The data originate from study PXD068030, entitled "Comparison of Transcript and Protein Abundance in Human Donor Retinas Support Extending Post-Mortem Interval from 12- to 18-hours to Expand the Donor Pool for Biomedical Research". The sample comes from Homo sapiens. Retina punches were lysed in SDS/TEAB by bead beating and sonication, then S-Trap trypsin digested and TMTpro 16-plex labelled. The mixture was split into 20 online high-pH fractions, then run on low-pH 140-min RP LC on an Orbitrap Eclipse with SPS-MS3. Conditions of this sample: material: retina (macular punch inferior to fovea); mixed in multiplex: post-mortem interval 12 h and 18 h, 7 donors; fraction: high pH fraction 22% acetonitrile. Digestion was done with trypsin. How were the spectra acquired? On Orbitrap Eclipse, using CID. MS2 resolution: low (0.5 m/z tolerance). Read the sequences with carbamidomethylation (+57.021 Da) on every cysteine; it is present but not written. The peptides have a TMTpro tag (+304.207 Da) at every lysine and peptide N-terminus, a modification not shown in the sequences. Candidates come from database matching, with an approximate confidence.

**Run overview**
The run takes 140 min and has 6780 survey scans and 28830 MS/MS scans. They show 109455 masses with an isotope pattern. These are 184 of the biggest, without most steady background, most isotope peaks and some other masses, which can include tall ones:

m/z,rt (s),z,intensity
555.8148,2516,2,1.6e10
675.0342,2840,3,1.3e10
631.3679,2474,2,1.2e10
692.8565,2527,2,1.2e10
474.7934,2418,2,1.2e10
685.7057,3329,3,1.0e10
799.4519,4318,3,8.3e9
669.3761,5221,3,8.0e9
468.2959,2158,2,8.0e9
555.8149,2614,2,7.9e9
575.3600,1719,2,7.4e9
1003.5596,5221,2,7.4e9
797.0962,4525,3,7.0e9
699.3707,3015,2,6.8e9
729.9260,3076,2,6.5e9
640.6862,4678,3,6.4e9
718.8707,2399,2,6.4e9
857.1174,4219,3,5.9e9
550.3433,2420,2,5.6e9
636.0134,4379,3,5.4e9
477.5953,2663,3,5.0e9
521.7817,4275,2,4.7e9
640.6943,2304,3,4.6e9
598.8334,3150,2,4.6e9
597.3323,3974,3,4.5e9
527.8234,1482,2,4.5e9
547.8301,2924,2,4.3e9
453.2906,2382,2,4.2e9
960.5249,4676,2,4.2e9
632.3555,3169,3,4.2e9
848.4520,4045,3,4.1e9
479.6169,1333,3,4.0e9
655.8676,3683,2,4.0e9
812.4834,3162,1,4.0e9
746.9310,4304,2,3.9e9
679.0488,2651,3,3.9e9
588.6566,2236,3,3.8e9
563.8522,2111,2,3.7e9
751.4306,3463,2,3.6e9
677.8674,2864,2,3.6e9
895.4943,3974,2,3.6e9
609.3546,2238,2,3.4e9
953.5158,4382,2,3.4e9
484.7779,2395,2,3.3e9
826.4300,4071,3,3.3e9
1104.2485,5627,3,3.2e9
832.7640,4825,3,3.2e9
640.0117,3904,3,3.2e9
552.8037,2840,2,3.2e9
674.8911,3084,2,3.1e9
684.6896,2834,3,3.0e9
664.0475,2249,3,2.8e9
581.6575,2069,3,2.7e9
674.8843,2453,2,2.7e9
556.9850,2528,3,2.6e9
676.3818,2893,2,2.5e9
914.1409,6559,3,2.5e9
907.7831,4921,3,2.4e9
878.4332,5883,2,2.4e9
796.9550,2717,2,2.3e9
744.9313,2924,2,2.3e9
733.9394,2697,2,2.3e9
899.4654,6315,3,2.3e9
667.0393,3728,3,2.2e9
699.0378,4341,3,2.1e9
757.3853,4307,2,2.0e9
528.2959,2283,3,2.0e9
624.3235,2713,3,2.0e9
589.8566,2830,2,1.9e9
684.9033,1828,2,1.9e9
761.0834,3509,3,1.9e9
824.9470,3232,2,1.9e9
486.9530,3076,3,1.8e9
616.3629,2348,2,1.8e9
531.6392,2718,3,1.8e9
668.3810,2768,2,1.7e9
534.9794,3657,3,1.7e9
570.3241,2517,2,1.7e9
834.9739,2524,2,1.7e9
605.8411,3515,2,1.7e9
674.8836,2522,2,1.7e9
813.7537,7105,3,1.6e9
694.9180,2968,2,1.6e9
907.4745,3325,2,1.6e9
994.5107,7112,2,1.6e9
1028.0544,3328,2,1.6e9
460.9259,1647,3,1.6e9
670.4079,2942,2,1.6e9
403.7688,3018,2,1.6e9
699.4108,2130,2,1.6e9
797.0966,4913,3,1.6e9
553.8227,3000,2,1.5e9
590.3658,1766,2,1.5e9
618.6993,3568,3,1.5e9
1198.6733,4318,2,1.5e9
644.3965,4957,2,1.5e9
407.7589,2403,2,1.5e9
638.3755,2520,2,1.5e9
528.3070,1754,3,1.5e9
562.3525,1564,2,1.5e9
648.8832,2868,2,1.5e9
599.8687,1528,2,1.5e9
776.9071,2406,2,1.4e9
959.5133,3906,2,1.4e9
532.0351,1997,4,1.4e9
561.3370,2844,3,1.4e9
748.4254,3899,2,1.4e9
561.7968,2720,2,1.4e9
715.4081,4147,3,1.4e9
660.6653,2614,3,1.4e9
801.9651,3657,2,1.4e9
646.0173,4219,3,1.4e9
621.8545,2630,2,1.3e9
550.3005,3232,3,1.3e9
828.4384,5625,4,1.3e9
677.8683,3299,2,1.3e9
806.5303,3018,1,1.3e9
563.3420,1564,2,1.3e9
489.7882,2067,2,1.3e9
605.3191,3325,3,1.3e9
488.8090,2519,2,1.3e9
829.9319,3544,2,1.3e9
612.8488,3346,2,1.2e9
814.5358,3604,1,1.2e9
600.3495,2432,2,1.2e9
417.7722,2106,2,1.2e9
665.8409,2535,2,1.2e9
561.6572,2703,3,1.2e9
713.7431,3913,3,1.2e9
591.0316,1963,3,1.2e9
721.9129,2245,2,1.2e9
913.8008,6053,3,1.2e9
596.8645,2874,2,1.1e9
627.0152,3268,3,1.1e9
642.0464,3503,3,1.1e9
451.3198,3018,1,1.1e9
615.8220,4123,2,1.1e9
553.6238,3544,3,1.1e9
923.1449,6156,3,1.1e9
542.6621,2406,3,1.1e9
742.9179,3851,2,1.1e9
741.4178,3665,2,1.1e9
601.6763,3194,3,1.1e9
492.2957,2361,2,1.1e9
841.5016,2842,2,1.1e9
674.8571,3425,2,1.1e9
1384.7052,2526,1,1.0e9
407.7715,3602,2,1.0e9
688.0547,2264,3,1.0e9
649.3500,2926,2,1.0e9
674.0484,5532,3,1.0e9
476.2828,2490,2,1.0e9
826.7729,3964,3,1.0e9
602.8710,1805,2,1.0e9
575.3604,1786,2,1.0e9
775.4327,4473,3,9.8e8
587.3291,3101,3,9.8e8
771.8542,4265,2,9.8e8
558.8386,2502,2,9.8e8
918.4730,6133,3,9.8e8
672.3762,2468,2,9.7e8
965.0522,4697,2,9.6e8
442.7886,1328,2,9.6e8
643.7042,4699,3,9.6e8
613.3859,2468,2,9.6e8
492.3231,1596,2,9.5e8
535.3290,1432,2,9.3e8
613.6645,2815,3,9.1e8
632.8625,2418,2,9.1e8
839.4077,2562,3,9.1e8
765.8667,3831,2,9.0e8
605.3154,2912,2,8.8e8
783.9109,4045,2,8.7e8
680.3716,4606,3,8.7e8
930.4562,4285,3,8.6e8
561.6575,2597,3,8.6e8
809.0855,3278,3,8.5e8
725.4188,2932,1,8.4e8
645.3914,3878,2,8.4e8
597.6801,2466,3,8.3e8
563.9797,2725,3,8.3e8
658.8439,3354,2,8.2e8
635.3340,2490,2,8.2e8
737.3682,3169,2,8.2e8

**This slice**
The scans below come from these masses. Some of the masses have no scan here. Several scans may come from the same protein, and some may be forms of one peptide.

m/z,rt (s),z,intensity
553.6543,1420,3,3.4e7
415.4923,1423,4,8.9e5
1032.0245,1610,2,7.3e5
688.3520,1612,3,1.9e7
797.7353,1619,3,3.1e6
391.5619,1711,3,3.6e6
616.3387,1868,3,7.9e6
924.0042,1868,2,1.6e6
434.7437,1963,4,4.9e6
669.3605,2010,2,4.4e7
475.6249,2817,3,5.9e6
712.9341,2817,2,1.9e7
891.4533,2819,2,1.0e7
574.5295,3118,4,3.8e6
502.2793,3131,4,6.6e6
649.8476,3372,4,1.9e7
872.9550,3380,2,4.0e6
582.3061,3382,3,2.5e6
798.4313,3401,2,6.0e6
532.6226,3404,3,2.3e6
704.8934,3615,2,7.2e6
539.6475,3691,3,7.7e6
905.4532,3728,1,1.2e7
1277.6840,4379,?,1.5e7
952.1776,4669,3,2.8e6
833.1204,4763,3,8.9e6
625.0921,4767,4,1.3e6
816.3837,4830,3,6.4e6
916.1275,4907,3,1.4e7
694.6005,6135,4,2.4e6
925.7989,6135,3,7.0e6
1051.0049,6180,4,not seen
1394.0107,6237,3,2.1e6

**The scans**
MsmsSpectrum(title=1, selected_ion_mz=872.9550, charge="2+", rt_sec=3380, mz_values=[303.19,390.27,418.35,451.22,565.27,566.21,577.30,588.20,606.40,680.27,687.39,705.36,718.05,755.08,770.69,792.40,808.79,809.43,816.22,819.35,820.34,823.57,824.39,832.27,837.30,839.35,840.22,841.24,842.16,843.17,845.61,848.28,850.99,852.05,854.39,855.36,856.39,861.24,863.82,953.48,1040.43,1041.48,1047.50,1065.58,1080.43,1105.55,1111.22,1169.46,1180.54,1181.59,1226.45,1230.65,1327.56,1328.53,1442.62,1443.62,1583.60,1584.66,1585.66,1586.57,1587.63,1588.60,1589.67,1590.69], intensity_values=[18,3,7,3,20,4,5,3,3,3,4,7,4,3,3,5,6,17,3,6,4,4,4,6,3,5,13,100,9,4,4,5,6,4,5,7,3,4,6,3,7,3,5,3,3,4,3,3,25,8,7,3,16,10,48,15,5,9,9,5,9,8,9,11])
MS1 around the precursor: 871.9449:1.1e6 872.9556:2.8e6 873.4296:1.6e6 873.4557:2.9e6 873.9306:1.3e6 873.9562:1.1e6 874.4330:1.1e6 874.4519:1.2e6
Peak identities: b(11) at 1442.62, b(9) at 1180.54, y(4) at 565.27, y(2) at 303.19, y(12) or b(10) at 1327.56, b(11) isotope at 1443.62, b(9) isotope at 1181.59, y(11) at 1226.45, b(4) at 705.36, y(9) at 1040.43, b(5) at 792.40, y(7)-H2O at 848.28, b(8)-H2O at 1047.50, b(4)-H2O at 687.39, y(4) isotope at 566.21, b(3)-H2O at 588.20, y(8) at 953.48, y(9) isotope at 1041.48, b(8) at 1065.58, y(5) at 680.27, b(3) at 606.40
Candidates:
1) LTSVSSSVDFDQR (high)
Protein: Mechanosensitive cation channel TMEM63B (TMEM63B, Q5T3F8)

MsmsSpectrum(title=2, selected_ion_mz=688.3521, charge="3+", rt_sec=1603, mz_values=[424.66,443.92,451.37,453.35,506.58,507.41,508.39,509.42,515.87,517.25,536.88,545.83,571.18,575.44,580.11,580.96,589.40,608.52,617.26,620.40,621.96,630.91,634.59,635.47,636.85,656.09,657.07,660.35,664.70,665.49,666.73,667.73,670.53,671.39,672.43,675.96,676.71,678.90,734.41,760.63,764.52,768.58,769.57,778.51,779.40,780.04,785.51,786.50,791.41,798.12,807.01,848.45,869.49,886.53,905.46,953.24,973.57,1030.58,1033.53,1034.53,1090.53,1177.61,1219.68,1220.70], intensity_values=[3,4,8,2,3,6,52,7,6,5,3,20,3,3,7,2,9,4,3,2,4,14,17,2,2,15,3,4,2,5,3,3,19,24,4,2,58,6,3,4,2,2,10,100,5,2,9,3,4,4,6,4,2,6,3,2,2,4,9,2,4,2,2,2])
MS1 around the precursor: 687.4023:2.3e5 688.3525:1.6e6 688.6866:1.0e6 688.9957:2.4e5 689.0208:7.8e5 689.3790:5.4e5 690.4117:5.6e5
Peak identities: b(16)^2 at 778.51, y(2) at 508.39, y(3) at 671.39, b(12)^2 at 545.83, b(14)-H2O^2 at 630.91, b(16)-H2O^2 at 769.57, y(4) at 785.51, b(11) at 1033.53, b(13)^2 at 589.40, y(1) at 451.37, y(2) isotope at 509.42, y(5) at 886.53, b(17)^2 at 807.01, b(11)^2 at 517.25, y(11)^2 at 665.49, y(7) at 1030.58, y(9)^2 at 608.52, b(8) at 791.41, y(3) isotope at 672.43, b(9) at 848.45, b(12) at 1090.53, b(7) at 734.41, b(10) at 905.46, y(4) isotope at 786.50, b(13) at 1177.61, b(10)^2 at 453.35, y(10)^2 at 636.85, b(5) at 620.40, b(11) isotope at 1034.53, y(6) at 973.57
Candidates:
1) GSGGGGGGGGQGSTNYGK (high)
Protein: Isoform 3 of Heterogeneous nuclear ribonucleoprotein A/B (HNRNPAB, Q99729-3)

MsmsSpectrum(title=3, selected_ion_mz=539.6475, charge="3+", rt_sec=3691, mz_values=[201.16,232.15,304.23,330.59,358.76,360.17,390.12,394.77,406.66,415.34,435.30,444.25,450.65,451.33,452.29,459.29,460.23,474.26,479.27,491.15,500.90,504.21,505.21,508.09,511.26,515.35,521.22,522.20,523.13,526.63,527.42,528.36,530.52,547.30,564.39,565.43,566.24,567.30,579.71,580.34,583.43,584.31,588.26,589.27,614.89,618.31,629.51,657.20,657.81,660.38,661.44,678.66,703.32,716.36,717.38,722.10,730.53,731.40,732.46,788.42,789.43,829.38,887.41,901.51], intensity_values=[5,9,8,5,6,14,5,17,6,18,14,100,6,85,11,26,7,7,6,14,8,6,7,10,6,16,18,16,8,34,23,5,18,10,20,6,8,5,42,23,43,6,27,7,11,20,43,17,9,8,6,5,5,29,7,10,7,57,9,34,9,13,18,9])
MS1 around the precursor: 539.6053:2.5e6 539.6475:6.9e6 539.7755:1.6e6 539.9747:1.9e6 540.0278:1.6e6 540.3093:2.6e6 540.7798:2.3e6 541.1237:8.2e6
Peak identities: b(5)^2 at 451.33, b(8)^2 at 629.51, b(7)^2 at 579.71, b(4) at 788.42, y(6) at 716.36, y(5) at 588.26, y(4) at 459.29, y(7)^2 at 415.34, b(6)^2 at 515.35, y(3) at 360.17, y(7) at 829.38, b(10)^2 at 722.10, b(2) at 547.30, b(5) at 901.51, b(4) isotope at 789.43, y(2) at 232.15, b(3) at 660.38, y(4) isotope at 460.23, y(5) isotope at 589.27, y(6) isotope at 717.38, y(8)^2 at 479.27, y(6)^2 at 358.76
Candidates:
1) LELQLQEVQGR (high)
Protein: Myosin-14 (MYH14, Q7Z406)

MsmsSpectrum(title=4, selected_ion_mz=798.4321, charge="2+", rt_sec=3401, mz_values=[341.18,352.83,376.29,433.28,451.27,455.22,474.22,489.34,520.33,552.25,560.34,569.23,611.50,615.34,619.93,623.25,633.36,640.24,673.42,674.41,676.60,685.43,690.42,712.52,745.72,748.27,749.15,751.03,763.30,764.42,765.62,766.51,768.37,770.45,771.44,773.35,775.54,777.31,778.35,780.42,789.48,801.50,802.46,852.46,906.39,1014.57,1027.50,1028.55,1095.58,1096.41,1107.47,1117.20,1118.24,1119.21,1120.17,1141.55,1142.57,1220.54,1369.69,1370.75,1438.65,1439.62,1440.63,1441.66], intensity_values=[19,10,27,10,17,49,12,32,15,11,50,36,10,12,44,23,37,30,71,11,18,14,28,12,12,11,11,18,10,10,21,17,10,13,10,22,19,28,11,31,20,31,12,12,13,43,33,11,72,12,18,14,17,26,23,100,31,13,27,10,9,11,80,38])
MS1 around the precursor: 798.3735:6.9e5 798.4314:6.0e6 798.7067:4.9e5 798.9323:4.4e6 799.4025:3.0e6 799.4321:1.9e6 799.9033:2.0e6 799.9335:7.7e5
Peak identities: b(8) at 1141.55, b(11) at 1440.63, b(4) at 673.42, b(3) at 560.34, y(4) at 455.22, b(11) isotope at 1441.66, y(5) at 569.23, b(7) at 1027.50, b(2) at 489.34, b(5) at 801.50, b(8) isotope at 1142.57, y(7)-H2O at 777.31, b(1) at 376.29, b(10) at 1369.69, parent-H2O^2 at 789.48, y(10) at 1107.47, y(8)-NH3 at 906.39, y(11) at 1220.54, b(5) isotope at 802.46, y(7)-H2O isotope at 778.35, b(7) isotope at 1028.55, b(4) isotope at 674.41, b(10) isotope at 1370.75
Candidates:
1) AIALQPENPMAH (high)
Protein: Regulator of microtubule dynamics protein 3 (RMDN3, Q96TC7)

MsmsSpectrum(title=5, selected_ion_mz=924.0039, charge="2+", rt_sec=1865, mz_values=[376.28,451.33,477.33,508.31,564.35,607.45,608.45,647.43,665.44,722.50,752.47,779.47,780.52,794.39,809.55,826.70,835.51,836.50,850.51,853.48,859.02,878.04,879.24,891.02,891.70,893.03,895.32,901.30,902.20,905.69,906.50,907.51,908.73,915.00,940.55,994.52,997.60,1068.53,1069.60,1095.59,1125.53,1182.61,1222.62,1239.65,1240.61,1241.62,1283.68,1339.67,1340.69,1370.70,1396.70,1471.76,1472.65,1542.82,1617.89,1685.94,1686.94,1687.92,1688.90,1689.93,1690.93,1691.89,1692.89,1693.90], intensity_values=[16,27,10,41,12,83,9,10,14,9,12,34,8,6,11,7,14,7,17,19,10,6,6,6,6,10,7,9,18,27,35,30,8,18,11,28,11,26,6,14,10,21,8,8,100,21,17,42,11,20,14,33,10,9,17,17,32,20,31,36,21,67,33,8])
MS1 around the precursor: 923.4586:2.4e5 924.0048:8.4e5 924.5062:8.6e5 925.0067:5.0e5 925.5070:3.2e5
Peak identities: b(11) at 1240.61, y(3) at 607.45, b(12) at 1339.67, y(2) at 508.31, y(5) at 779.47, y(13) at 1471.76, y(7) at 907.51, y(8) at 994.52, y(1) at 451.33, b(9) at 1068.53, b(11) isotope at 1241.62, y(10) at 1182.61, y(12) at 1370.70, b(6) at 853.48, parent-H2O^2 at 915.00, y(6) at 850.51, y(11) at 1283.68, b(1) at 376.28, b(4) at 665.44, b(13) at 1396.70, b(6)-H2O at 835.51, y(9) at 1095.59, b(5) at 752.47, b(3) at 564.35, b(8) at 997.60, b(12) isotope at 1340.69, b(7) at 940.55, b(10) at 1125.53, y(13) isotope at 1472.65, b(2) at 477.33, b(4)-H2O at 647.43, y(3) isotope at 608.45, y(4) at 722.50, b(11)-H2O at 1222.62, y(5) isotope at 780.52, b(6)-H2O isotope at 836.50, b(9) isotope at 1069.60
Candidates:
1) ATSTSTSGAGDVGK (high)
Protein: MAP7 domain-containing protein 2 (MAP7D2, Q96T17)

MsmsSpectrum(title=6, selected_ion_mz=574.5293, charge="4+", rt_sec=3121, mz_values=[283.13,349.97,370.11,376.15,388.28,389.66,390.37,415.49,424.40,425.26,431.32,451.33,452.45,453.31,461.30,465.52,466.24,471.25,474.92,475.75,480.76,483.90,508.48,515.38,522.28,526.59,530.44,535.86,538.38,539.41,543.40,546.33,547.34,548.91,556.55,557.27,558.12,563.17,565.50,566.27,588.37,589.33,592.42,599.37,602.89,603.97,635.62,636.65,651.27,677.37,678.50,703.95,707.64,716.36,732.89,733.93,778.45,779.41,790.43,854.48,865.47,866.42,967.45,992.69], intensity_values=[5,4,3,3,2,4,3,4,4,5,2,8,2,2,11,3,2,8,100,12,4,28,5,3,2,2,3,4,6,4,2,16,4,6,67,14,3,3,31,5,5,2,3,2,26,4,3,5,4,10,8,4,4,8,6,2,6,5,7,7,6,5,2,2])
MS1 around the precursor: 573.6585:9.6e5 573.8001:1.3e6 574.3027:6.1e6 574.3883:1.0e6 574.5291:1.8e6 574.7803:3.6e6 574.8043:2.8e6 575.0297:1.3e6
Peak identities: b(8)^2 or y(9)^2 at 602.89, y(8)^2 or b(7)^2 at 546.33, y(5) at 716.36, y(3) at 425.26, y(4) at 588.37, y(11)^2 at 703.95, b(2) at 522.28, y(15)^2 at 967.45, y(4) isotope at 589.33
Candidates:
1) GCETHAMLPYDQYLHR (high)
Protein: Glucose-6-phosphate isomerase (GPI, P06744)

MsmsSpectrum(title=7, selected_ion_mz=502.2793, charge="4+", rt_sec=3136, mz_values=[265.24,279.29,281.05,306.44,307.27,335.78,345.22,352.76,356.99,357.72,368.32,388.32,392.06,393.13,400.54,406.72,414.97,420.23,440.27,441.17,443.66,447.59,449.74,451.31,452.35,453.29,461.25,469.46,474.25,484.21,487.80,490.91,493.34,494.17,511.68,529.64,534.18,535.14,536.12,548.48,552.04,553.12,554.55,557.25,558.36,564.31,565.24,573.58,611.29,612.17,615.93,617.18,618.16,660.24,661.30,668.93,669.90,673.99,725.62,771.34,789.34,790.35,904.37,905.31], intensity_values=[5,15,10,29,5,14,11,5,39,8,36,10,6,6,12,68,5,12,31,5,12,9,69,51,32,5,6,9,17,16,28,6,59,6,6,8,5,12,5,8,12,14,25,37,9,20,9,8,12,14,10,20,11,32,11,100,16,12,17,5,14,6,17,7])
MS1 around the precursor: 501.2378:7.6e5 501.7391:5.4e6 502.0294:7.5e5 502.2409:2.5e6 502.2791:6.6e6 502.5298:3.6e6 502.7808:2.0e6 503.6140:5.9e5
Peak identities: y(8)^2 at 668.93, b(6)^3 at 449.74, b(5)^3 at 406.72, b(2) at 557.25, y(5) at 660.24, y(9)^2 at 725.62, y(4) at 474.25, y(7) at 904.37, y(9)^3 at 484.21, b(2)^2 at 279.29, y(6) at 789.34, b(3)^2 at 335.78, b(6)^2 at 673.99, b(1) at 420.23, b(4)^2 at 552.04, y(3) at 345.22, y(5) isotope at 661.30, b(2) isotope at 558.36, y(7) isotope at 905.31, y(6) isotope at 790.35, y(6)-H2O at 771.34
Candidates:
1) DHIKDEWEGLR (high)
Protein: RNA helicase aquarius (AQR, O60306)

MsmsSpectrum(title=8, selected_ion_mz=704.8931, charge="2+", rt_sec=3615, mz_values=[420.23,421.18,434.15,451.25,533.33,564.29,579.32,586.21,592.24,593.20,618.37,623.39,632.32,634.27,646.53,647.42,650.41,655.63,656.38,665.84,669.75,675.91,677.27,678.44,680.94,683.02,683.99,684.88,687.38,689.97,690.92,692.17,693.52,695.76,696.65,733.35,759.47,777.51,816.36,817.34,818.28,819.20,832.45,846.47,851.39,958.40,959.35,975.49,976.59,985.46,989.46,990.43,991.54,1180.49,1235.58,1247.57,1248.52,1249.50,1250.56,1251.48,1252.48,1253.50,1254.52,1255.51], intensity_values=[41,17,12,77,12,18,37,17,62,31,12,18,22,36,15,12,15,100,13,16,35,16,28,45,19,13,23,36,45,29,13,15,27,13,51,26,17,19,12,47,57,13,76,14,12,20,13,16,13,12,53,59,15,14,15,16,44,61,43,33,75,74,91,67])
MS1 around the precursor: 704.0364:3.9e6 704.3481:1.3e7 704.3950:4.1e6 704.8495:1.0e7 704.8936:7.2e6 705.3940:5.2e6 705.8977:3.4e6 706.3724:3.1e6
Peak identities: y(8) at 989.46, b(1) at 420.23, y(5)-H2O at 632.32, b(4) at 759.47, b(6) at 975.49, b(3) at 646.53, y(5) at 650.41, b(5) at 846.47, b(6) isotope at 976.59, parent-H2O^2 at 695.76, a(3) at 618.37, y(3) at 434.15, b(2) at 533.33
Candidates:
1) DLIISEMQR (medium)
Protein: Isoform 2 of Rho guanine nucleotide exchange factor 11 (ARHGEF11, O15085-2) (or a close relative), if the peptide is right

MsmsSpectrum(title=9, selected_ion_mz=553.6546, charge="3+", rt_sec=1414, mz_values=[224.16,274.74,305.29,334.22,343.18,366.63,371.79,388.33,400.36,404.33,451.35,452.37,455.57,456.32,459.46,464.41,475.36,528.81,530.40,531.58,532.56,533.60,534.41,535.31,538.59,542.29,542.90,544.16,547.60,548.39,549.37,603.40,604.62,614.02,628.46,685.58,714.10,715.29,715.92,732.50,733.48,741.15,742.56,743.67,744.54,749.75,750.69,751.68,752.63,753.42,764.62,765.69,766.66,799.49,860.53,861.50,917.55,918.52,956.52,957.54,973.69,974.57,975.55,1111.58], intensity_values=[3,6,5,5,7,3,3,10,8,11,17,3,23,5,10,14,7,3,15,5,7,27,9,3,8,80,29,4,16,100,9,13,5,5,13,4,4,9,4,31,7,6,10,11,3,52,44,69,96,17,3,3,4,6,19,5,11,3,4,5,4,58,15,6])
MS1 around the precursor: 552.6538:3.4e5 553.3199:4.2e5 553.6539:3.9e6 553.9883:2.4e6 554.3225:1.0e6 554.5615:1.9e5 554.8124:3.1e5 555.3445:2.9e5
Peak identities: y(2) at 548.39, b(7) at 974.57, b(4) at 732.50, b(5) at 860.53, y(1) at 451.35, b(7) isotope at 975.55, y(2)-H2O at 530.40, y(6)^2 at 464.41, y(9)^2 at 628.46, b(3) at 603.40, b(6) at 917.55, b(1) at 404.33, b(6)^2 at 459.46, y(4) at 742.56, y(2) isotope at 549.37, y(5)^2 at 400.36, b(2) at 475.36, b(4) isotope at 733.48, y(5) at 799.49, b(8) at 1111.58, y(2)^2 at 274.74, b(7)-NH3 at 957.54, b(5) isotope at 861.50, y(2)-H2O isotope at 531.58, y(3) at 685.58, b(7)-H2O at 956.52, b(6) isotope at 918.52, y(7)^2 at 528.81, y(1) isotope at 452.37, y(4)^2 at 371.79
Candidates:
1) VAQEQGGHPK (high)
Protein: Myosin-14 (MYH14, Q7Z406)

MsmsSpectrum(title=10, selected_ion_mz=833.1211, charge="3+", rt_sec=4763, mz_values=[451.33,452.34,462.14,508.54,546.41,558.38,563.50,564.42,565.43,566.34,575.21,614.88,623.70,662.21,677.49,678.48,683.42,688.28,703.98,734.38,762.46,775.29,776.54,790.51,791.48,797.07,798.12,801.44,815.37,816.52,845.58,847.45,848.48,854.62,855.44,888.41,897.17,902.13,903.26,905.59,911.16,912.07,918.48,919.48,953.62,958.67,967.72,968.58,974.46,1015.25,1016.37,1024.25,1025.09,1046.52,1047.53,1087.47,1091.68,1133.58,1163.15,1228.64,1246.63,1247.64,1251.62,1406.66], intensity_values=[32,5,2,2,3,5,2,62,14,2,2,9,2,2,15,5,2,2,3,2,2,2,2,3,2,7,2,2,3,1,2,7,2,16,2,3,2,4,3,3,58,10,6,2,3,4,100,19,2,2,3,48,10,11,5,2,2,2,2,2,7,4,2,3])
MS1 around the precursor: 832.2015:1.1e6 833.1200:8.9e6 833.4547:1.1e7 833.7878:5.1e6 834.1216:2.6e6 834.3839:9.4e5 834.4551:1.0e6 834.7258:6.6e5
Peak identities: b(15)^2 at 967.72, y(2) at 564.42, b(14)^2 at 911.16, b(16)^2 at 1024.25, y(1) at 451.33, b(13)^2 at 854.62, y(3) at 677.49, y(2) isotope at 565.43, b(7) at 1046.52, b(9)-H2O^2 at 614.88, b(12)^2 at 797.07, b(5) at 847.45, b(9) at 1246.63, b(6) at 918.48, y(1) isotope at 452.34, b(8)-H2O^2 at 558.38, y(3) isotope at 678.48, b(7) isotope at 1047.53, b(9) isotope at 1247.64, b(14)-H2O^2 at 902.13, y(5) at 905.59, b(10)^2 at 703.98, b(10) at 1406.66, b(4) at 734.38, b(5) isotope at 848.48, y(7) at 1091.68, b(8) at 1133.58, b(6) isotope at 919.48
Candidates:
1) ADDQIAQSLCGEDLIIK (high)
Protein: TAR DNA-binding protein 43 (TARDBP, Q13148)

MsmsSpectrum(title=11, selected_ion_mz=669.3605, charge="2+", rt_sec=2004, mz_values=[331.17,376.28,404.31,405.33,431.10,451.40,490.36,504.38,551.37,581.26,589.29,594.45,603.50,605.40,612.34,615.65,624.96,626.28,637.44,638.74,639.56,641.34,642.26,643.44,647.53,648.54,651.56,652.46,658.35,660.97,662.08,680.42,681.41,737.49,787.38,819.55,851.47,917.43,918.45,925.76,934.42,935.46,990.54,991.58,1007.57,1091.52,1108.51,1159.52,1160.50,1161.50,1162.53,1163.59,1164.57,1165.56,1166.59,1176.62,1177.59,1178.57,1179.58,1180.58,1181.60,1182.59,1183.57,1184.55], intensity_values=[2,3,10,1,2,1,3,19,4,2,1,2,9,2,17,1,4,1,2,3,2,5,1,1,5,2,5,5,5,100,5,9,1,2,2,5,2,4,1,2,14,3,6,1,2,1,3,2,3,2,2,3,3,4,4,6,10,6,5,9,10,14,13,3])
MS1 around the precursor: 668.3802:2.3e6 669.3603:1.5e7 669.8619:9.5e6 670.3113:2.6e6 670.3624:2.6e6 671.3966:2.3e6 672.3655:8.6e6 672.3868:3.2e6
Peak identities: b(6)^2 at 504.38, y(8) at 934.42, b(1) at 404.31, a(8) at 1177.59, b(3) at 680.42, b(8)^2 at 603.50, b(6)-NH3 at 990.54, a(3) at 652.46, y(6) at 658.35, y(6)-NH3 at 641.34, b(2) at 551.37, y(8)-NH3 at 917.43, a(1) at 376.28, y(8) isotope at 935.46, b(6) at 1007.57, b(5) at 851.47, y(7) at 787.38, y(3) at 331.17, y(8)-NH3 isotope at 918.45, y(6)-NH3 isotope at 642.26, b(6)-NH3 isotope at 991.58, b(1) isotope at 405.33, b(3) isotope at 681.41
Candidates:
1) VFEGNRPTN (high)
Protein: Glucose-6-phosphate isomerase (GPI, P06744)

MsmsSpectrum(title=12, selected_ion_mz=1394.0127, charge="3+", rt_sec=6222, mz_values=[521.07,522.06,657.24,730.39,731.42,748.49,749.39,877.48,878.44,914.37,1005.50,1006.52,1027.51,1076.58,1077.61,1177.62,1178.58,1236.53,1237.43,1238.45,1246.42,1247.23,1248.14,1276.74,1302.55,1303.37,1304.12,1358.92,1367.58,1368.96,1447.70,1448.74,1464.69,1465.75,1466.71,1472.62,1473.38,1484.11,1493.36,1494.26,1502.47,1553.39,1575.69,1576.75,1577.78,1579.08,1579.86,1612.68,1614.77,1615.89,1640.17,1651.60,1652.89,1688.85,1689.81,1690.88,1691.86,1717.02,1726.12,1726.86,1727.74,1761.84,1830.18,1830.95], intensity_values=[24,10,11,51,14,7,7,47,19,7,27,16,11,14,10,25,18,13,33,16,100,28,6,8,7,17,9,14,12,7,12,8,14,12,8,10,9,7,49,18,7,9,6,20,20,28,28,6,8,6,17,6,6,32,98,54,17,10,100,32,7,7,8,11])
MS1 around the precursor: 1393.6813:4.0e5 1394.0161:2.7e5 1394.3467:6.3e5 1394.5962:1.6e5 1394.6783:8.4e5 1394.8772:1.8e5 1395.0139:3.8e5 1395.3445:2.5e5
Peak identities: y(24)^2 at 1246.42, y(16) at 1690.88, y(7) at 730.39, y(8) at 877.48, b(12) at 1688.85, y(9) at 1005.50, y(11) at 1177.62, y(15) at 1577.78, y(11) isotope at 1178.58, y(16) isotope at 1691.86, y(9) isotope at 1006.52, y(14) at 1464.69, y(10) at 1076.58, b(8) at 1236.53, y(14) isotope at 1465.75, y(26)^2 at 1367.58, y(14)-NH3 at 1447.70, y(28)^2 at 1472.62, y(10) isotope at 1077.61, y(12) at 1276.74, y(14)-NH3 isotope at 1448.74, y(25)^2 at 1302.55, b(11) at 1575.69
Candidates:
1) VTEDENDEPIEIPSEDDGTVLLSTVTAQFPGACGLR picked at isotope +1 (very low)
2) VTEDEN(+0.98)DEPIEIPSEDDGTVLLSTVTAQFPGACGLR (very low)
A deamidated peptide is hard to tell from a heavier isotope of the unmodified one.
Protein: TAR DNA-binding protein 43 (TARDBP, Q13148), if the peptide is right

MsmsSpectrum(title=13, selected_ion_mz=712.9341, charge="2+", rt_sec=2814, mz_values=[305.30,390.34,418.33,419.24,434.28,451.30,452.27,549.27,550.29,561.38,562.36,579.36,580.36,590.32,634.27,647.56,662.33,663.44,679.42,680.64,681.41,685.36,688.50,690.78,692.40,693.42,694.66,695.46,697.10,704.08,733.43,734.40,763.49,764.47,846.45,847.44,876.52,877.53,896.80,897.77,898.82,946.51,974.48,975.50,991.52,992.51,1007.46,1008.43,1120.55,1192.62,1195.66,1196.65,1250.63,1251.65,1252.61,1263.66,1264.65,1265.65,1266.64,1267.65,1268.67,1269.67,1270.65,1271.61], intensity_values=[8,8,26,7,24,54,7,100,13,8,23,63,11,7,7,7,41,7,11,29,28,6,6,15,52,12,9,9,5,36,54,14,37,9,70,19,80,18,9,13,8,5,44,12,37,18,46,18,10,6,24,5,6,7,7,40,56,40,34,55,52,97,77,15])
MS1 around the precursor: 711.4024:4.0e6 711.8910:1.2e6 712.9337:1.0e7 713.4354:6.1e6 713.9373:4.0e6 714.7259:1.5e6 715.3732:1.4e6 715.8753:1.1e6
Peak identities: b(2) at 549.27, y(5) at 876.52, b(5) at 846.45, y(2) at 579.36, y(1) at 451.30, b(4) at 733.43, y(3) at 692.40, b(6) at 974.48, b(3) at 662.33, y(6) at 991.52, y(4) at 763.49, parent-H2O^2 at 704.08, b(1) or y(1)-NH3 at 434.28, y(2)-NH3 at 562.36, b(5) isotope at 847.44, y(6) isotope at 992.51, y(5) isotope at 877.53, b(4) isotope at 734.40, b(2) isotope at 550.29, b(6) isotope at 975.50, y(3) isotope at 693.42, y(2) isotope at 580.36, y(4) isotope at 764.47, y(2)-H2O at 561.38, a(3) at 634.27, y(1) isotope at 452.27, b(3) isotope at 663.44, a(6) at 946.51
Candidates:
1) EDLAIQK (fairly high)
2) EDIALQK (very low)
The sequence fits with Ile and with Leu.
Protein: Regulator of microtubule dynamics protein 3 (RMDN3, Q96TC7) (or a close relative)

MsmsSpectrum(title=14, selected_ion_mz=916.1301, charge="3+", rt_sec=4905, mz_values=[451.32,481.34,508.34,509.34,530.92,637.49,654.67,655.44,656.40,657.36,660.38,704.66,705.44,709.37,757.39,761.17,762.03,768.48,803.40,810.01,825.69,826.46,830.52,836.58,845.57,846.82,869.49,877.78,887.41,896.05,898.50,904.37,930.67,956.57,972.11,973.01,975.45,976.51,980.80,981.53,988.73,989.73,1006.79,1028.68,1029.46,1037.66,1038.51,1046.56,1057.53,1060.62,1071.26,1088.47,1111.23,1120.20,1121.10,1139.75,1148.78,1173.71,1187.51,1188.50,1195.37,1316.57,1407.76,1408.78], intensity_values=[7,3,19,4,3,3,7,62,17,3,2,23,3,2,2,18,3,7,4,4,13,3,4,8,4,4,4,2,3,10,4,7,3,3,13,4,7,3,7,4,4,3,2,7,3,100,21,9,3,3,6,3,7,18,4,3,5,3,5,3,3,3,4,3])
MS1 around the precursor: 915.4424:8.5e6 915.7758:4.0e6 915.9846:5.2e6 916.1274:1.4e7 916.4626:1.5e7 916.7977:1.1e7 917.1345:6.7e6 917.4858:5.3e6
Peak identities: b(17)-H2O^2 at 1037.66, y(3) at 655.44, y(2) at 508.34, b(18)^2 at 1120.20, b(12)-H3PO4^2 at 761.17, y(3) isotope at 656.40, b(14)^2 at 896.05, b(17)^2 at 1046.56, b(13)-H2O^2 at 836.58, y(1) at 451.32, y(4) at 768.48, b(8) at 1187.51, b(12)^2 at 810.01, y(5) at 869.49, y(2) isotope at 509.34, b(9) at 1316.57, b(8) isotope at 1188.50, y(7) at 1057.53, y(6) at 956.57, b(10)-H3PO4^2 at 660.38, b(10)^2 at 709.37
Candidates:
1) GTLSDS(+79.97)EIETNSATSTIFGK (low)
2) GTLS(+79.97)DSEIETNSATSTIFGK (low)
3) GT(+79.97)LSDSEIETNSATSTIFGK (very low)
Same sequence; the site is what is uncertain.
Protein: MAP kinase-activating death domain protein (MADD, Q8WXG6)

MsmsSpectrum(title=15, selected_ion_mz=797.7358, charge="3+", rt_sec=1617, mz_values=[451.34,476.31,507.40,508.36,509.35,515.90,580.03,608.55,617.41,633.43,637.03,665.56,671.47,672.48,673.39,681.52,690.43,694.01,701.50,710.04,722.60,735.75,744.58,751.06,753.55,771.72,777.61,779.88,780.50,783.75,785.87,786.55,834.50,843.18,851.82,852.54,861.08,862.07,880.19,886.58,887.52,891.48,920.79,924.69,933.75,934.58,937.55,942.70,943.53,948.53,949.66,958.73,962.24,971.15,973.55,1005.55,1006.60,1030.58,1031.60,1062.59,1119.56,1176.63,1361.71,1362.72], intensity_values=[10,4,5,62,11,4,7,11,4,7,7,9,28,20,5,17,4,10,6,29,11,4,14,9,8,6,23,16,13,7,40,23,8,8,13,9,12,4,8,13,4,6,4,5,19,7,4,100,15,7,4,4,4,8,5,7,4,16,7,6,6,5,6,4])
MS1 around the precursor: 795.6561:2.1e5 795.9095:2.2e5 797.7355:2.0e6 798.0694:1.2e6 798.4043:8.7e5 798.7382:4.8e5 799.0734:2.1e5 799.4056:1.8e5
Against scan 2, the neutral mass is about 328.15 Da heavier. The peaks in common include that scan's y(1), y(2), y(3), y(5), y(6), y(7), y(10)^2 and y(11)^2. Shifted by that mass, divided by the ion's charge: scan 2's b(5) to 948.53 (b(8) here), b(7) to 1062.59 (b(10) here), b(8) to 1119.56 (b(11) here), b(9) to 1176.63 (b(12) here), b(10)^2 to 617.41 (b(13)^2 here).
Peak identities: b(19)^2 at 942.70, y(2) at 508.36, b(15)^2 at 710.04, y(3) at 671.47, b(5) at 777.61, b(14)^2 at 681.52, y(15)^2 at 779.88, y(7) at 1030.58, b(16)-H2O^2 at 744.58, y(5) at 886.58, y(17)^2 or b(18)-H2O^2 at 851.82, b(18)^2 at 861.08, y(2) isotope at 509.35, y(13)^2 at 722.60, y(9)^2 or b(13)-H2O^2 at 608.55, y(12)^2 at 694.01, y(1) at 451.34, y(14)^2 at 751.06, y(11)^2 at 665.56, y(18)^2 at 880.19, b(6) at 834.50, b(20)^2 at 971.15, b(16)^2 at 753.55, y(7) isotope at 1031.60, y(10)^2 at 637.03, b(9) at 1005.55, b(8) at 948.53, b(3) at 633.43, b(10) at 1062.59, b(14) at 1361.71, b(7) at 891.48, b(11) at 1119.56, y(6) at 973.55, b(12) at 1176.63, y(5) isotope at 887.52, y(19)^2 at 958.73, b(14) isotope at 1362.72, b(8) isotope at 949.66, b(13)^2 at 617.41, b(2) at 476.31, b(4) at 690.43, y(7)^2 at 515.90
Candidates:
1) GNR(+0.98)GSGGGGGGGGQGSTNYGK (fairly high)
Protein: Isoform 3 of Heterogeneous nuclear ribonucleoprotein A/B (HNRNPAB, Q99729-3)

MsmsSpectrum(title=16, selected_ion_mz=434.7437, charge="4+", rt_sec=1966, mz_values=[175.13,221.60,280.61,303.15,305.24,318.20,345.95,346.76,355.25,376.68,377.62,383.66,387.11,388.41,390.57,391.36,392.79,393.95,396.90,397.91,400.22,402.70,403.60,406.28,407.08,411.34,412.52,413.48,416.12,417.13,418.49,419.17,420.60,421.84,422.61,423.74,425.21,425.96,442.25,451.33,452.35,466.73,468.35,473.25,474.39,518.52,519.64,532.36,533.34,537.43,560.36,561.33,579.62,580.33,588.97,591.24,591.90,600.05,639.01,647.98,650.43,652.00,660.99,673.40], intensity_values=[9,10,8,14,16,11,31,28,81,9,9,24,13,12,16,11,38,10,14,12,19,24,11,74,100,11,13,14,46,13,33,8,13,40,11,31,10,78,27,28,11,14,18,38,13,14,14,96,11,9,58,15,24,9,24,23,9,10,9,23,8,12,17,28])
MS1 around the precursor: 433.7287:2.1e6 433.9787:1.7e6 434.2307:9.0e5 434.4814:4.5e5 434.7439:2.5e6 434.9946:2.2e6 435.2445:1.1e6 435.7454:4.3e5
Peak identities: b(7)^2 at 532.36, b(7)^3 at 355.25, y(5) at 560.36, y(3) at 416.12, y(4) at 473.25, y(6) at 673.40, b(1) at 442.25, b(8)^2 at 588.97, y(11)^2 at 591.24, y(12)^2 at 647.98, b(6)^2 at 468.35, b(10)^2 at 660.99, y(5) isotope at 561.33, y(2) at 303.15, y(4) isotope at 474.39, y(3) isotope at 417.13, b(1)^2 at 221.60, y(1) at 175.13
Candidates:
1) HLADHGQLSGIQR (high)
Protein: Small ribosomal subunit protein uS14m (MRPS14, O60783)

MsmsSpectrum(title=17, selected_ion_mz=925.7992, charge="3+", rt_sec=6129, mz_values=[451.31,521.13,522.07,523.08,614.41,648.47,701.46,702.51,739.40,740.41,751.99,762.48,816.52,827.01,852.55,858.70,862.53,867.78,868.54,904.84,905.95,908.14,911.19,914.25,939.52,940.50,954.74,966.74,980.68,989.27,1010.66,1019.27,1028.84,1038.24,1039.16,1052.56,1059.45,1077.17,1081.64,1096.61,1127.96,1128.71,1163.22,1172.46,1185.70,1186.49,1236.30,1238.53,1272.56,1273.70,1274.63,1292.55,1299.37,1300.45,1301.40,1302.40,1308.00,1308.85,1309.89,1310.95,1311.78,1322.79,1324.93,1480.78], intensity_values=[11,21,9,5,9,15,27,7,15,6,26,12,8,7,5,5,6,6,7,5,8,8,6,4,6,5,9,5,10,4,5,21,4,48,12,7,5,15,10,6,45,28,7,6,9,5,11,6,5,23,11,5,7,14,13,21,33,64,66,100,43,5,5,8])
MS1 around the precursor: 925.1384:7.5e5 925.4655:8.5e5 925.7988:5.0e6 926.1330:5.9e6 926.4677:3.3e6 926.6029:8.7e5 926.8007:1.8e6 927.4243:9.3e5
Peak identities: b(16)^2 at 1038.24, y(3) at 701.46, b(11)^2 at 751.99, y(8) at 1273.70, y(15)^2 at 1019.27, b(4) at 739.40, y(10)^2 at 762.48, y(8) isotope at 1274.63, y(1) at 451.31, b(17)^2 at 1081.64, b(15)^2 at 980.68, y(2) at 614.41, y(14)^2 at 954.74, y(18)^2 at 1185.70, y(4) at 816.52, y(11)^2 at 827.01, b(18)^2 at 1163.22, y(3) isotope at 702.51, b(7) at 1052.56, b(5) at 868.54, y(12)^2 at 862.53, y(7) at 1172.46, b(6) at 939.52, b(4) isotope at 740.41, y(6) at 1059.45
Candidates:
1) TAFDEAIAELDTLNEDSYK with a sodium ion in place of a proton (+21.982 Da); the site is not settled (fairly high)
Protein: 14-3-3 protein theta (YWHAQ, P27348)

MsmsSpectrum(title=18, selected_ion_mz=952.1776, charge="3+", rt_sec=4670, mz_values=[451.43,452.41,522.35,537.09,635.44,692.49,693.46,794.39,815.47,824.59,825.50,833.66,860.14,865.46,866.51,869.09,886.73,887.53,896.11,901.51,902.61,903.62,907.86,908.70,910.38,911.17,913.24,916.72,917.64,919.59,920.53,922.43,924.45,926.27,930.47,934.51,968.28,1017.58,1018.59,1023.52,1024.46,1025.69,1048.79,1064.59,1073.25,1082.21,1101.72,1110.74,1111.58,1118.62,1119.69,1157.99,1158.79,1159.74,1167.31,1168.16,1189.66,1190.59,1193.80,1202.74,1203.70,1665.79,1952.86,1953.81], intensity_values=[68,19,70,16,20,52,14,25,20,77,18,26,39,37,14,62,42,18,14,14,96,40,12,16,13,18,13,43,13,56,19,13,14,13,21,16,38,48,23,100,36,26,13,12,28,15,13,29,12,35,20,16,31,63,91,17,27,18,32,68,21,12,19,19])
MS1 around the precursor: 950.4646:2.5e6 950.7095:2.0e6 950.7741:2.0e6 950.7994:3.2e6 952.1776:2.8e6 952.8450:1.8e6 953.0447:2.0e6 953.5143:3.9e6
Peak identities: b(8) at 1023.52, y(6) at 902.61, b(21)^2 at 1167.31, y(13)^2 at 824.59, y(2) at 522.35, b(22)^2 at 1202.74, y(1) at 451.43, b(15)^2 at 869.09, b(16)^2 at 919.59, y(4) at 692.49, y(7) at 1017.58, y(15)^2 at 916.72, y(6) isotope at 903.62, b(15)-H2O^2 at 860.14, b(6) at 865.46, b(8) isotope at 1024.46, y(8) at 1118.62, b(22)-H2O^2 at 1193.80, b(20)^2 at 1110.74, b(19)-H2O^2 at 1073.25, y(9) at 1189.66, b(14)^2 at 833.66, b(5) at 794.39, y(7) isotope at 1018.59, y(3) at 635.44, y(8) isotope at 1119.69, y(13)-H2O^2 at 815.47, y(1) isotope at 452.41, b(17) isotope at 1953.81, b(17) at 1952.86, y(9) isotope at 1190.59, b(21)-H2O^2 at 1157.99, b(19)^2 at 1082.21, b(6) isotope at 866.51, y(4) isotope at 693.46, b(16)-H2O^2 at 910.38, b(7) at 922.43, b(20)-H2O^2 or y(8)-NH3 at 1101.72, b(14) at 1665.79
Candidates:
1) DSSSLAGTPSDETLATDPLGLAK (high)
Protein: Liprin-alpha-3 (PPFIA3, O75145)

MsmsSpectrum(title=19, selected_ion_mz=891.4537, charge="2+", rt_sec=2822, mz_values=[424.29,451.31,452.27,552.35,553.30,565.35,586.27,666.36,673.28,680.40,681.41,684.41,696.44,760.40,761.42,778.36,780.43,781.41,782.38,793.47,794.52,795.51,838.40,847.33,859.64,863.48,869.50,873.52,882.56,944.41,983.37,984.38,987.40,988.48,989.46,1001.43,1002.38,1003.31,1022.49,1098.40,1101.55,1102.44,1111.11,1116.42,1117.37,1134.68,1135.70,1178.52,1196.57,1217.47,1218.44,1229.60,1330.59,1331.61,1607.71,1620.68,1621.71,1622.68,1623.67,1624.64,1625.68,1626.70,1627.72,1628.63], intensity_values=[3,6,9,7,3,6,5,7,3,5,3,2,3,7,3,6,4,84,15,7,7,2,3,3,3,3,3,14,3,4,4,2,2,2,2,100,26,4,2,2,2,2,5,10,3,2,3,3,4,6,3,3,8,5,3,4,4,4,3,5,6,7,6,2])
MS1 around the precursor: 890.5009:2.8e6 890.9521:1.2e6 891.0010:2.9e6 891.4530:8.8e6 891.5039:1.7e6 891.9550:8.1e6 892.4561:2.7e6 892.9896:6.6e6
Peak identities: y(10) at 1001.43, b(4) at 781.41, y(10) isotope at 1002.38, b(4) isotope at 782.38, y(11) at 1116.42, b(1) at 452.27, y(13) at 1330.59, b(3) at 666.36, y(7) at 760.40, b(2) at 565.35, y(12) at 1217.47, y(5) at 586.27, y(13) isotope at 1331.61, b(9) at 1196.57, y(9) at 944.41, y(10)-H2O at 983.37, b(5) at 838.40, y(8) at 847.33, y(11) isotope at 1117.37, y(12) isotope at 1218.44, y(7) isotope at 761.42, b(9)-H2O at 1178.52, y(6) at 673.28, parent-H2O^2 at 882.56, b(13) at 1607.71, y(11)-H2O at 1098.40, b(7) at 1022.49
Candidates:
1) FLTN(+0.98)GPSSSPGQER (high)
Protein: Myosin-14 (MYH14, Q7Z406)

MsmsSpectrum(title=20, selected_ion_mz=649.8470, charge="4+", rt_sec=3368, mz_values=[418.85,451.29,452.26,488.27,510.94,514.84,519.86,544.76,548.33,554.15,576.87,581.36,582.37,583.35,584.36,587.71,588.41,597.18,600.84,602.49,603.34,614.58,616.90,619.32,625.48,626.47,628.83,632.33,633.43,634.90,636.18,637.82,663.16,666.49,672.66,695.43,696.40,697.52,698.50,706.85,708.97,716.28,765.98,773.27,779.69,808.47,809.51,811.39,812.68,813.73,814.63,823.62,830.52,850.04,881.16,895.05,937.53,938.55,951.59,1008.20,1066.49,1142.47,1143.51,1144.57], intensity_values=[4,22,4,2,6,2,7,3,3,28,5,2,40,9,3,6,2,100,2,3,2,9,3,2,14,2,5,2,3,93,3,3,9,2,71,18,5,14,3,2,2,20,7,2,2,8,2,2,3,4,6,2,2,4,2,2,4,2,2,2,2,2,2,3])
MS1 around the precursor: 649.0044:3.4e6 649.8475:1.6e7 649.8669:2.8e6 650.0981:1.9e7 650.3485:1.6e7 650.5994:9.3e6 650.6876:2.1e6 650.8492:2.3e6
Peak identities: b(12)^3 at 597.18, b(13)^3 at 634.90, b(14)^3 at 672.66, y(2) at 582.37, b(11)^3 at 554.15, y(1) at 451.29, b(15)^3 at 716.28, y(3) at 695.43, b(9)^2 at 697.52, y(2) isotope at 583.35, y(4) at 808.47, b(10)^2 at 765.98, y(3) isotope at 696.40, y(1) isotope at 452.26, y(5) at 937.53, b(8)^2 at 633.43, b(12)^2 at 895.05, b(13)^2 at 951.59, y(4) isotope at 809.51, b(11)^2 at 830.52, y(12)^2 at 881.16, y(5) isotope at 938.55
Candidates:
1) RPYDSDNLQHEELLMK (high)
Protein: ELMO domain-containing protein 2 (ELMOD2, Q8IZ81)

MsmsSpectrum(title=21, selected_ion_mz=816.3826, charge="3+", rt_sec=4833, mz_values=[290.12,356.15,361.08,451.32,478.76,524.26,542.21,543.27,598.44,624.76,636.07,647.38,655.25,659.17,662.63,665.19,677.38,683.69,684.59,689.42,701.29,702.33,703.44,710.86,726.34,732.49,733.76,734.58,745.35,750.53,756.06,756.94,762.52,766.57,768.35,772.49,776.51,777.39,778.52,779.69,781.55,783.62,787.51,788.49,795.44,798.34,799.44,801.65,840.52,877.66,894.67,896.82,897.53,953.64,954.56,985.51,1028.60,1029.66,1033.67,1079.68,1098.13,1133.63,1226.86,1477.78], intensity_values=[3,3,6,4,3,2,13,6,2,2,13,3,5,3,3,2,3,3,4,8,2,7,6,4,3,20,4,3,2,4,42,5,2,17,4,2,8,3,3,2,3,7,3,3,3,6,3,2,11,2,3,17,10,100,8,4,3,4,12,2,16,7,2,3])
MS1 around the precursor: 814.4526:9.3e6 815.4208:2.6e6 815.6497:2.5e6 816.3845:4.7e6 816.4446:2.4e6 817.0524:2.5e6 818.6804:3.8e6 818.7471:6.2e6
Peak identities: b(14)^2 at 953.64, b(13)^2 at 896.82, b(16)^2 at 1098.13, y(4) at 542.21, b(15)^2 at 1033.67, b(12)^2 at 840.52, b(11)^2 at 776.51, b(17)^2 at 1133.63, y(5) at 655.25, b(10)^2 at 710.86, b(6)^2 at 478.76
Candidates:
1) MVHNGIEYGDMQLICEAY (high)
Protein: 6-phosphogluconate dehydrogenase, decarboxylating (PGD, P52209)

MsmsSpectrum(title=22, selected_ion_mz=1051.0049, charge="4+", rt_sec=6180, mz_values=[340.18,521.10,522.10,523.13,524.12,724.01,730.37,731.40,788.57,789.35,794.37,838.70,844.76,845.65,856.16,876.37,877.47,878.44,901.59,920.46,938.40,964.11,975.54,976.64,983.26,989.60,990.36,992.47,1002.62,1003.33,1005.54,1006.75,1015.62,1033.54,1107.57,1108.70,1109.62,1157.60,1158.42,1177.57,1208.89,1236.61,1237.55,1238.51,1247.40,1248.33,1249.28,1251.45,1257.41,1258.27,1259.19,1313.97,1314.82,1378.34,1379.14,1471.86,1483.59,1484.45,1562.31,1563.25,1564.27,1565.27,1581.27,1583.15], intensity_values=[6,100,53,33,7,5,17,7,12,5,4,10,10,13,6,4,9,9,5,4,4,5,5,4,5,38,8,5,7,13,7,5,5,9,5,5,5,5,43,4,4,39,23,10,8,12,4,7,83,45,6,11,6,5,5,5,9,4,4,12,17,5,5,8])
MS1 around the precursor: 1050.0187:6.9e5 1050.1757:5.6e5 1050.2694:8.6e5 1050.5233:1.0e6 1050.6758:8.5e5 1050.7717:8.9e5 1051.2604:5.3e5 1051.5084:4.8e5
Peak identities: y(24)^2 at 1257.41, b(8) at 1236.61, b(8) isotope at 1237.55, y(7) at 730.37, y(24)-H2O^2 at 1248.33, b(26)^2 at 1563.25, b(11)^2 at 788.57, y(25)^2 at 1313.97, b(5) at 878.44, y(8) at 877.47, y(28)^2 at 1483.59, b(20)-H2O^2 at 1247.40, y(9) at 1005.54, b(6) at 992.47, b(6)-NH3 at 975.54, b(7) at 1107.57, y(26)^2 at 1378.34, y(11) at 1177.57, y(23)^2 at 1208.89
Candidates:
1) VTEDENDEPIEIPSEDDGTVLLSTVTAQFPGACGLR with a sodium ion in place of a proton (+21.982 Da); the site is not settled (low)
Protein: TAR DNA-binding protein 43 (TARDBP, Q13148), if the peptide is right

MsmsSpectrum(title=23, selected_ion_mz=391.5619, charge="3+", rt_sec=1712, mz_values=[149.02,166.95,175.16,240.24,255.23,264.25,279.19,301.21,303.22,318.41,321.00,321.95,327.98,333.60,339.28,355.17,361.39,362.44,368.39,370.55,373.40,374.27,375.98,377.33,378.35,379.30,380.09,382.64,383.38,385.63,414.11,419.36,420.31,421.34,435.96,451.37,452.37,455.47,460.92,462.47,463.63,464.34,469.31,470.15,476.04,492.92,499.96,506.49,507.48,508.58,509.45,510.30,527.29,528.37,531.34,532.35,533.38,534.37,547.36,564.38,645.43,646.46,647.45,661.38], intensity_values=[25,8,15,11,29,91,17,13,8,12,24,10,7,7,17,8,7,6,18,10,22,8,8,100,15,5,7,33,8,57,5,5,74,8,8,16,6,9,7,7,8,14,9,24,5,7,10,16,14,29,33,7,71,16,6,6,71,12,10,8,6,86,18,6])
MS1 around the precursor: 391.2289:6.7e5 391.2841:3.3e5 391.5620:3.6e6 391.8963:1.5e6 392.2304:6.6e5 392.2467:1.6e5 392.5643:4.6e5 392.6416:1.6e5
Peak identities: y(6)^2 at 377.33, y(4)^2 at 264.25, b(3) at 646.46, b(1) at 420.31, b(2) at 533.38, y(4) at 527.29, parent-H2O^3 at 385.63, y(5)^2 at 321.00, b(3) isotope at 647.45, y(4) isotope at 528.37, y(1) at 175.16, b(2) isotope at 534.37, b(6)^2 at 499.96, b(5)^2 at 435.96, b(4)-H2O^2 at 383.38, y(2) at 303.22, b(1) isotope at 421.34
Candidates:
1) DLLHSQR (fairly high)
Protein: PAS domain-containing serine/threonine-protein kinase (PASK, Q96RG2)

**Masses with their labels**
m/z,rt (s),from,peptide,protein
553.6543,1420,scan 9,VAQEQGGHPK,MYH14
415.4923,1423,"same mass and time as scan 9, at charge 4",VAQEQGGHPK,MYH14
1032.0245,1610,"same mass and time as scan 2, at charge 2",GSGGGGGGGGQGSTNYGK,HNRNPAB
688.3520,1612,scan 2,GSGGGGGGGGQGSTNYGK,HNRNPAB
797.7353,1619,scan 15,GNR(+0.98)GSGGGGGGGGQGSTNYGK,HNRNPAB
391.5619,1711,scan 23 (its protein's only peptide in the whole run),DLLHSQR,PASK (rests on one peptide)
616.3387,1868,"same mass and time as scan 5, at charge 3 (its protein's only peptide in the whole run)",ATSTSTSGAGDVGK,MAP7D2 (rests on one peptide)
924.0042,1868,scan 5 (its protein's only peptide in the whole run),ATSTSTSGAGDVGK,MAP7D2 (rests on one peptide)
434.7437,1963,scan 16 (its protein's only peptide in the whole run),HLADHGQLSGIQR,MRPS14 (rests on one peptide)
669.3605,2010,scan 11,VFEGNRPTN,GPI
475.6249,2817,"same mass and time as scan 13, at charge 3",EDLAIQK,RMDN3 (or a close relative)
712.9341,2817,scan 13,EDLAIQK,RMDN3 (or a close relative)
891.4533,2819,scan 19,FLTN(+0.98)GPSSSPGQER,MYH14
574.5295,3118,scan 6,GCETHAMLPYDQYLHR,GPI
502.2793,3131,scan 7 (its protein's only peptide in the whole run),DHIKDEWEGLR,AQR (rests on one peptide)
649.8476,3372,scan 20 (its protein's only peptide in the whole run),RPYDSDNLQHEELLMK,ELMOD2 (rests on one peptide)
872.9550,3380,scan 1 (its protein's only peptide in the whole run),LTSVSSSVDFDQR,TMEM63B (rests on one peptide)
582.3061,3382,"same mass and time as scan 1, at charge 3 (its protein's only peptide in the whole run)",LTSVSSSVDFDQR,TMEM63B (rests on one peptide)
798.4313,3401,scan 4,AIALQPENPMAH,RMDN3
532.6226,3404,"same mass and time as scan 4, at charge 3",AIALQPENPMAH,RMDN3
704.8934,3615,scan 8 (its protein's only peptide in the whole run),DLIISEMQR (uncertain),"ARHGEF11 (or a close relative), if the peptide is right (rests on one peptide)"
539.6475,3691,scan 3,LELQLQEVQGR,MYH14
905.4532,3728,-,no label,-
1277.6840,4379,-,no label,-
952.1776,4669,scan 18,DSSSLAGTPSDETLATDPLGLAK,PPFIA3
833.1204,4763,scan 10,ADDQIAQSLCGEDLIIK,TARDBP
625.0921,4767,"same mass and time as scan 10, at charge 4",ADDQIAQSLCGEDLIIK,TARDBP
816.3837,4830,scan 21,MVHNGIEYGDMQLICEAY,PGD
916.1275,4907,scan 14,GTLSDS(+79.97)EIETNSATSTIFGK (site uncertain),MADD
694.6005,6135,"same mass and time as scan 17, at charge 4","TAFDEAIAELDTLNEDSYK plus a sodium ion in place of a proton (+21.982 Da), site not determined",YWHAQ
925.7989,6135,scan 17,TAFDEAIAELDTLNEDSYK with a sodium ion in place of a proton (+21.982 Da); the site is not settled,YWHAQ
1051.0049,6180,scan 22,VTEDENDEPIEIPSEDDGTVLLSTVTAQFPGACGLR with a sodium ion in place of a proton (+21.982 Da); the site is not settled (only a guess),"TARDBP, if the peptide is right"
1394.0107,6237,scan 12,VTEDENDEPIEIPSEDDGTVLLSTVTAQFPGACGLR picked at isotope +1 (only a guess),"TARDBP, if the peptide is right"

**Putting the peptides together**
- Scans 2 and 15: 2 peptides of Isoform 3 of Heterogeneous nuclear ribonucleoprotein A/B (HNRNPAB, Q99729-3). These scans cover residues 251-271 of its 285 residues.
- Scans 3, 9 and 19: 3 peptides of Myosin-14 (MYH14, Q7Z406). These scans cover residues 329-342, 572-581 and 1274-1284 of its 1995 residues.
- Scans 4 and 13: 2 peptides of Regulator of microtubule dynamics protein 3 (RMDN3, Q96TC7). These scans cover residues 355-366 and 453-459 of its 470 residues. 1 of the peptides could also come from a close relative.
- Scans 6 and 11: 2 peptides of Glucose-6-phosphate isomerase (GPI, P06744). These scans cover residues 332-347 and 467-475 of its 558 residues.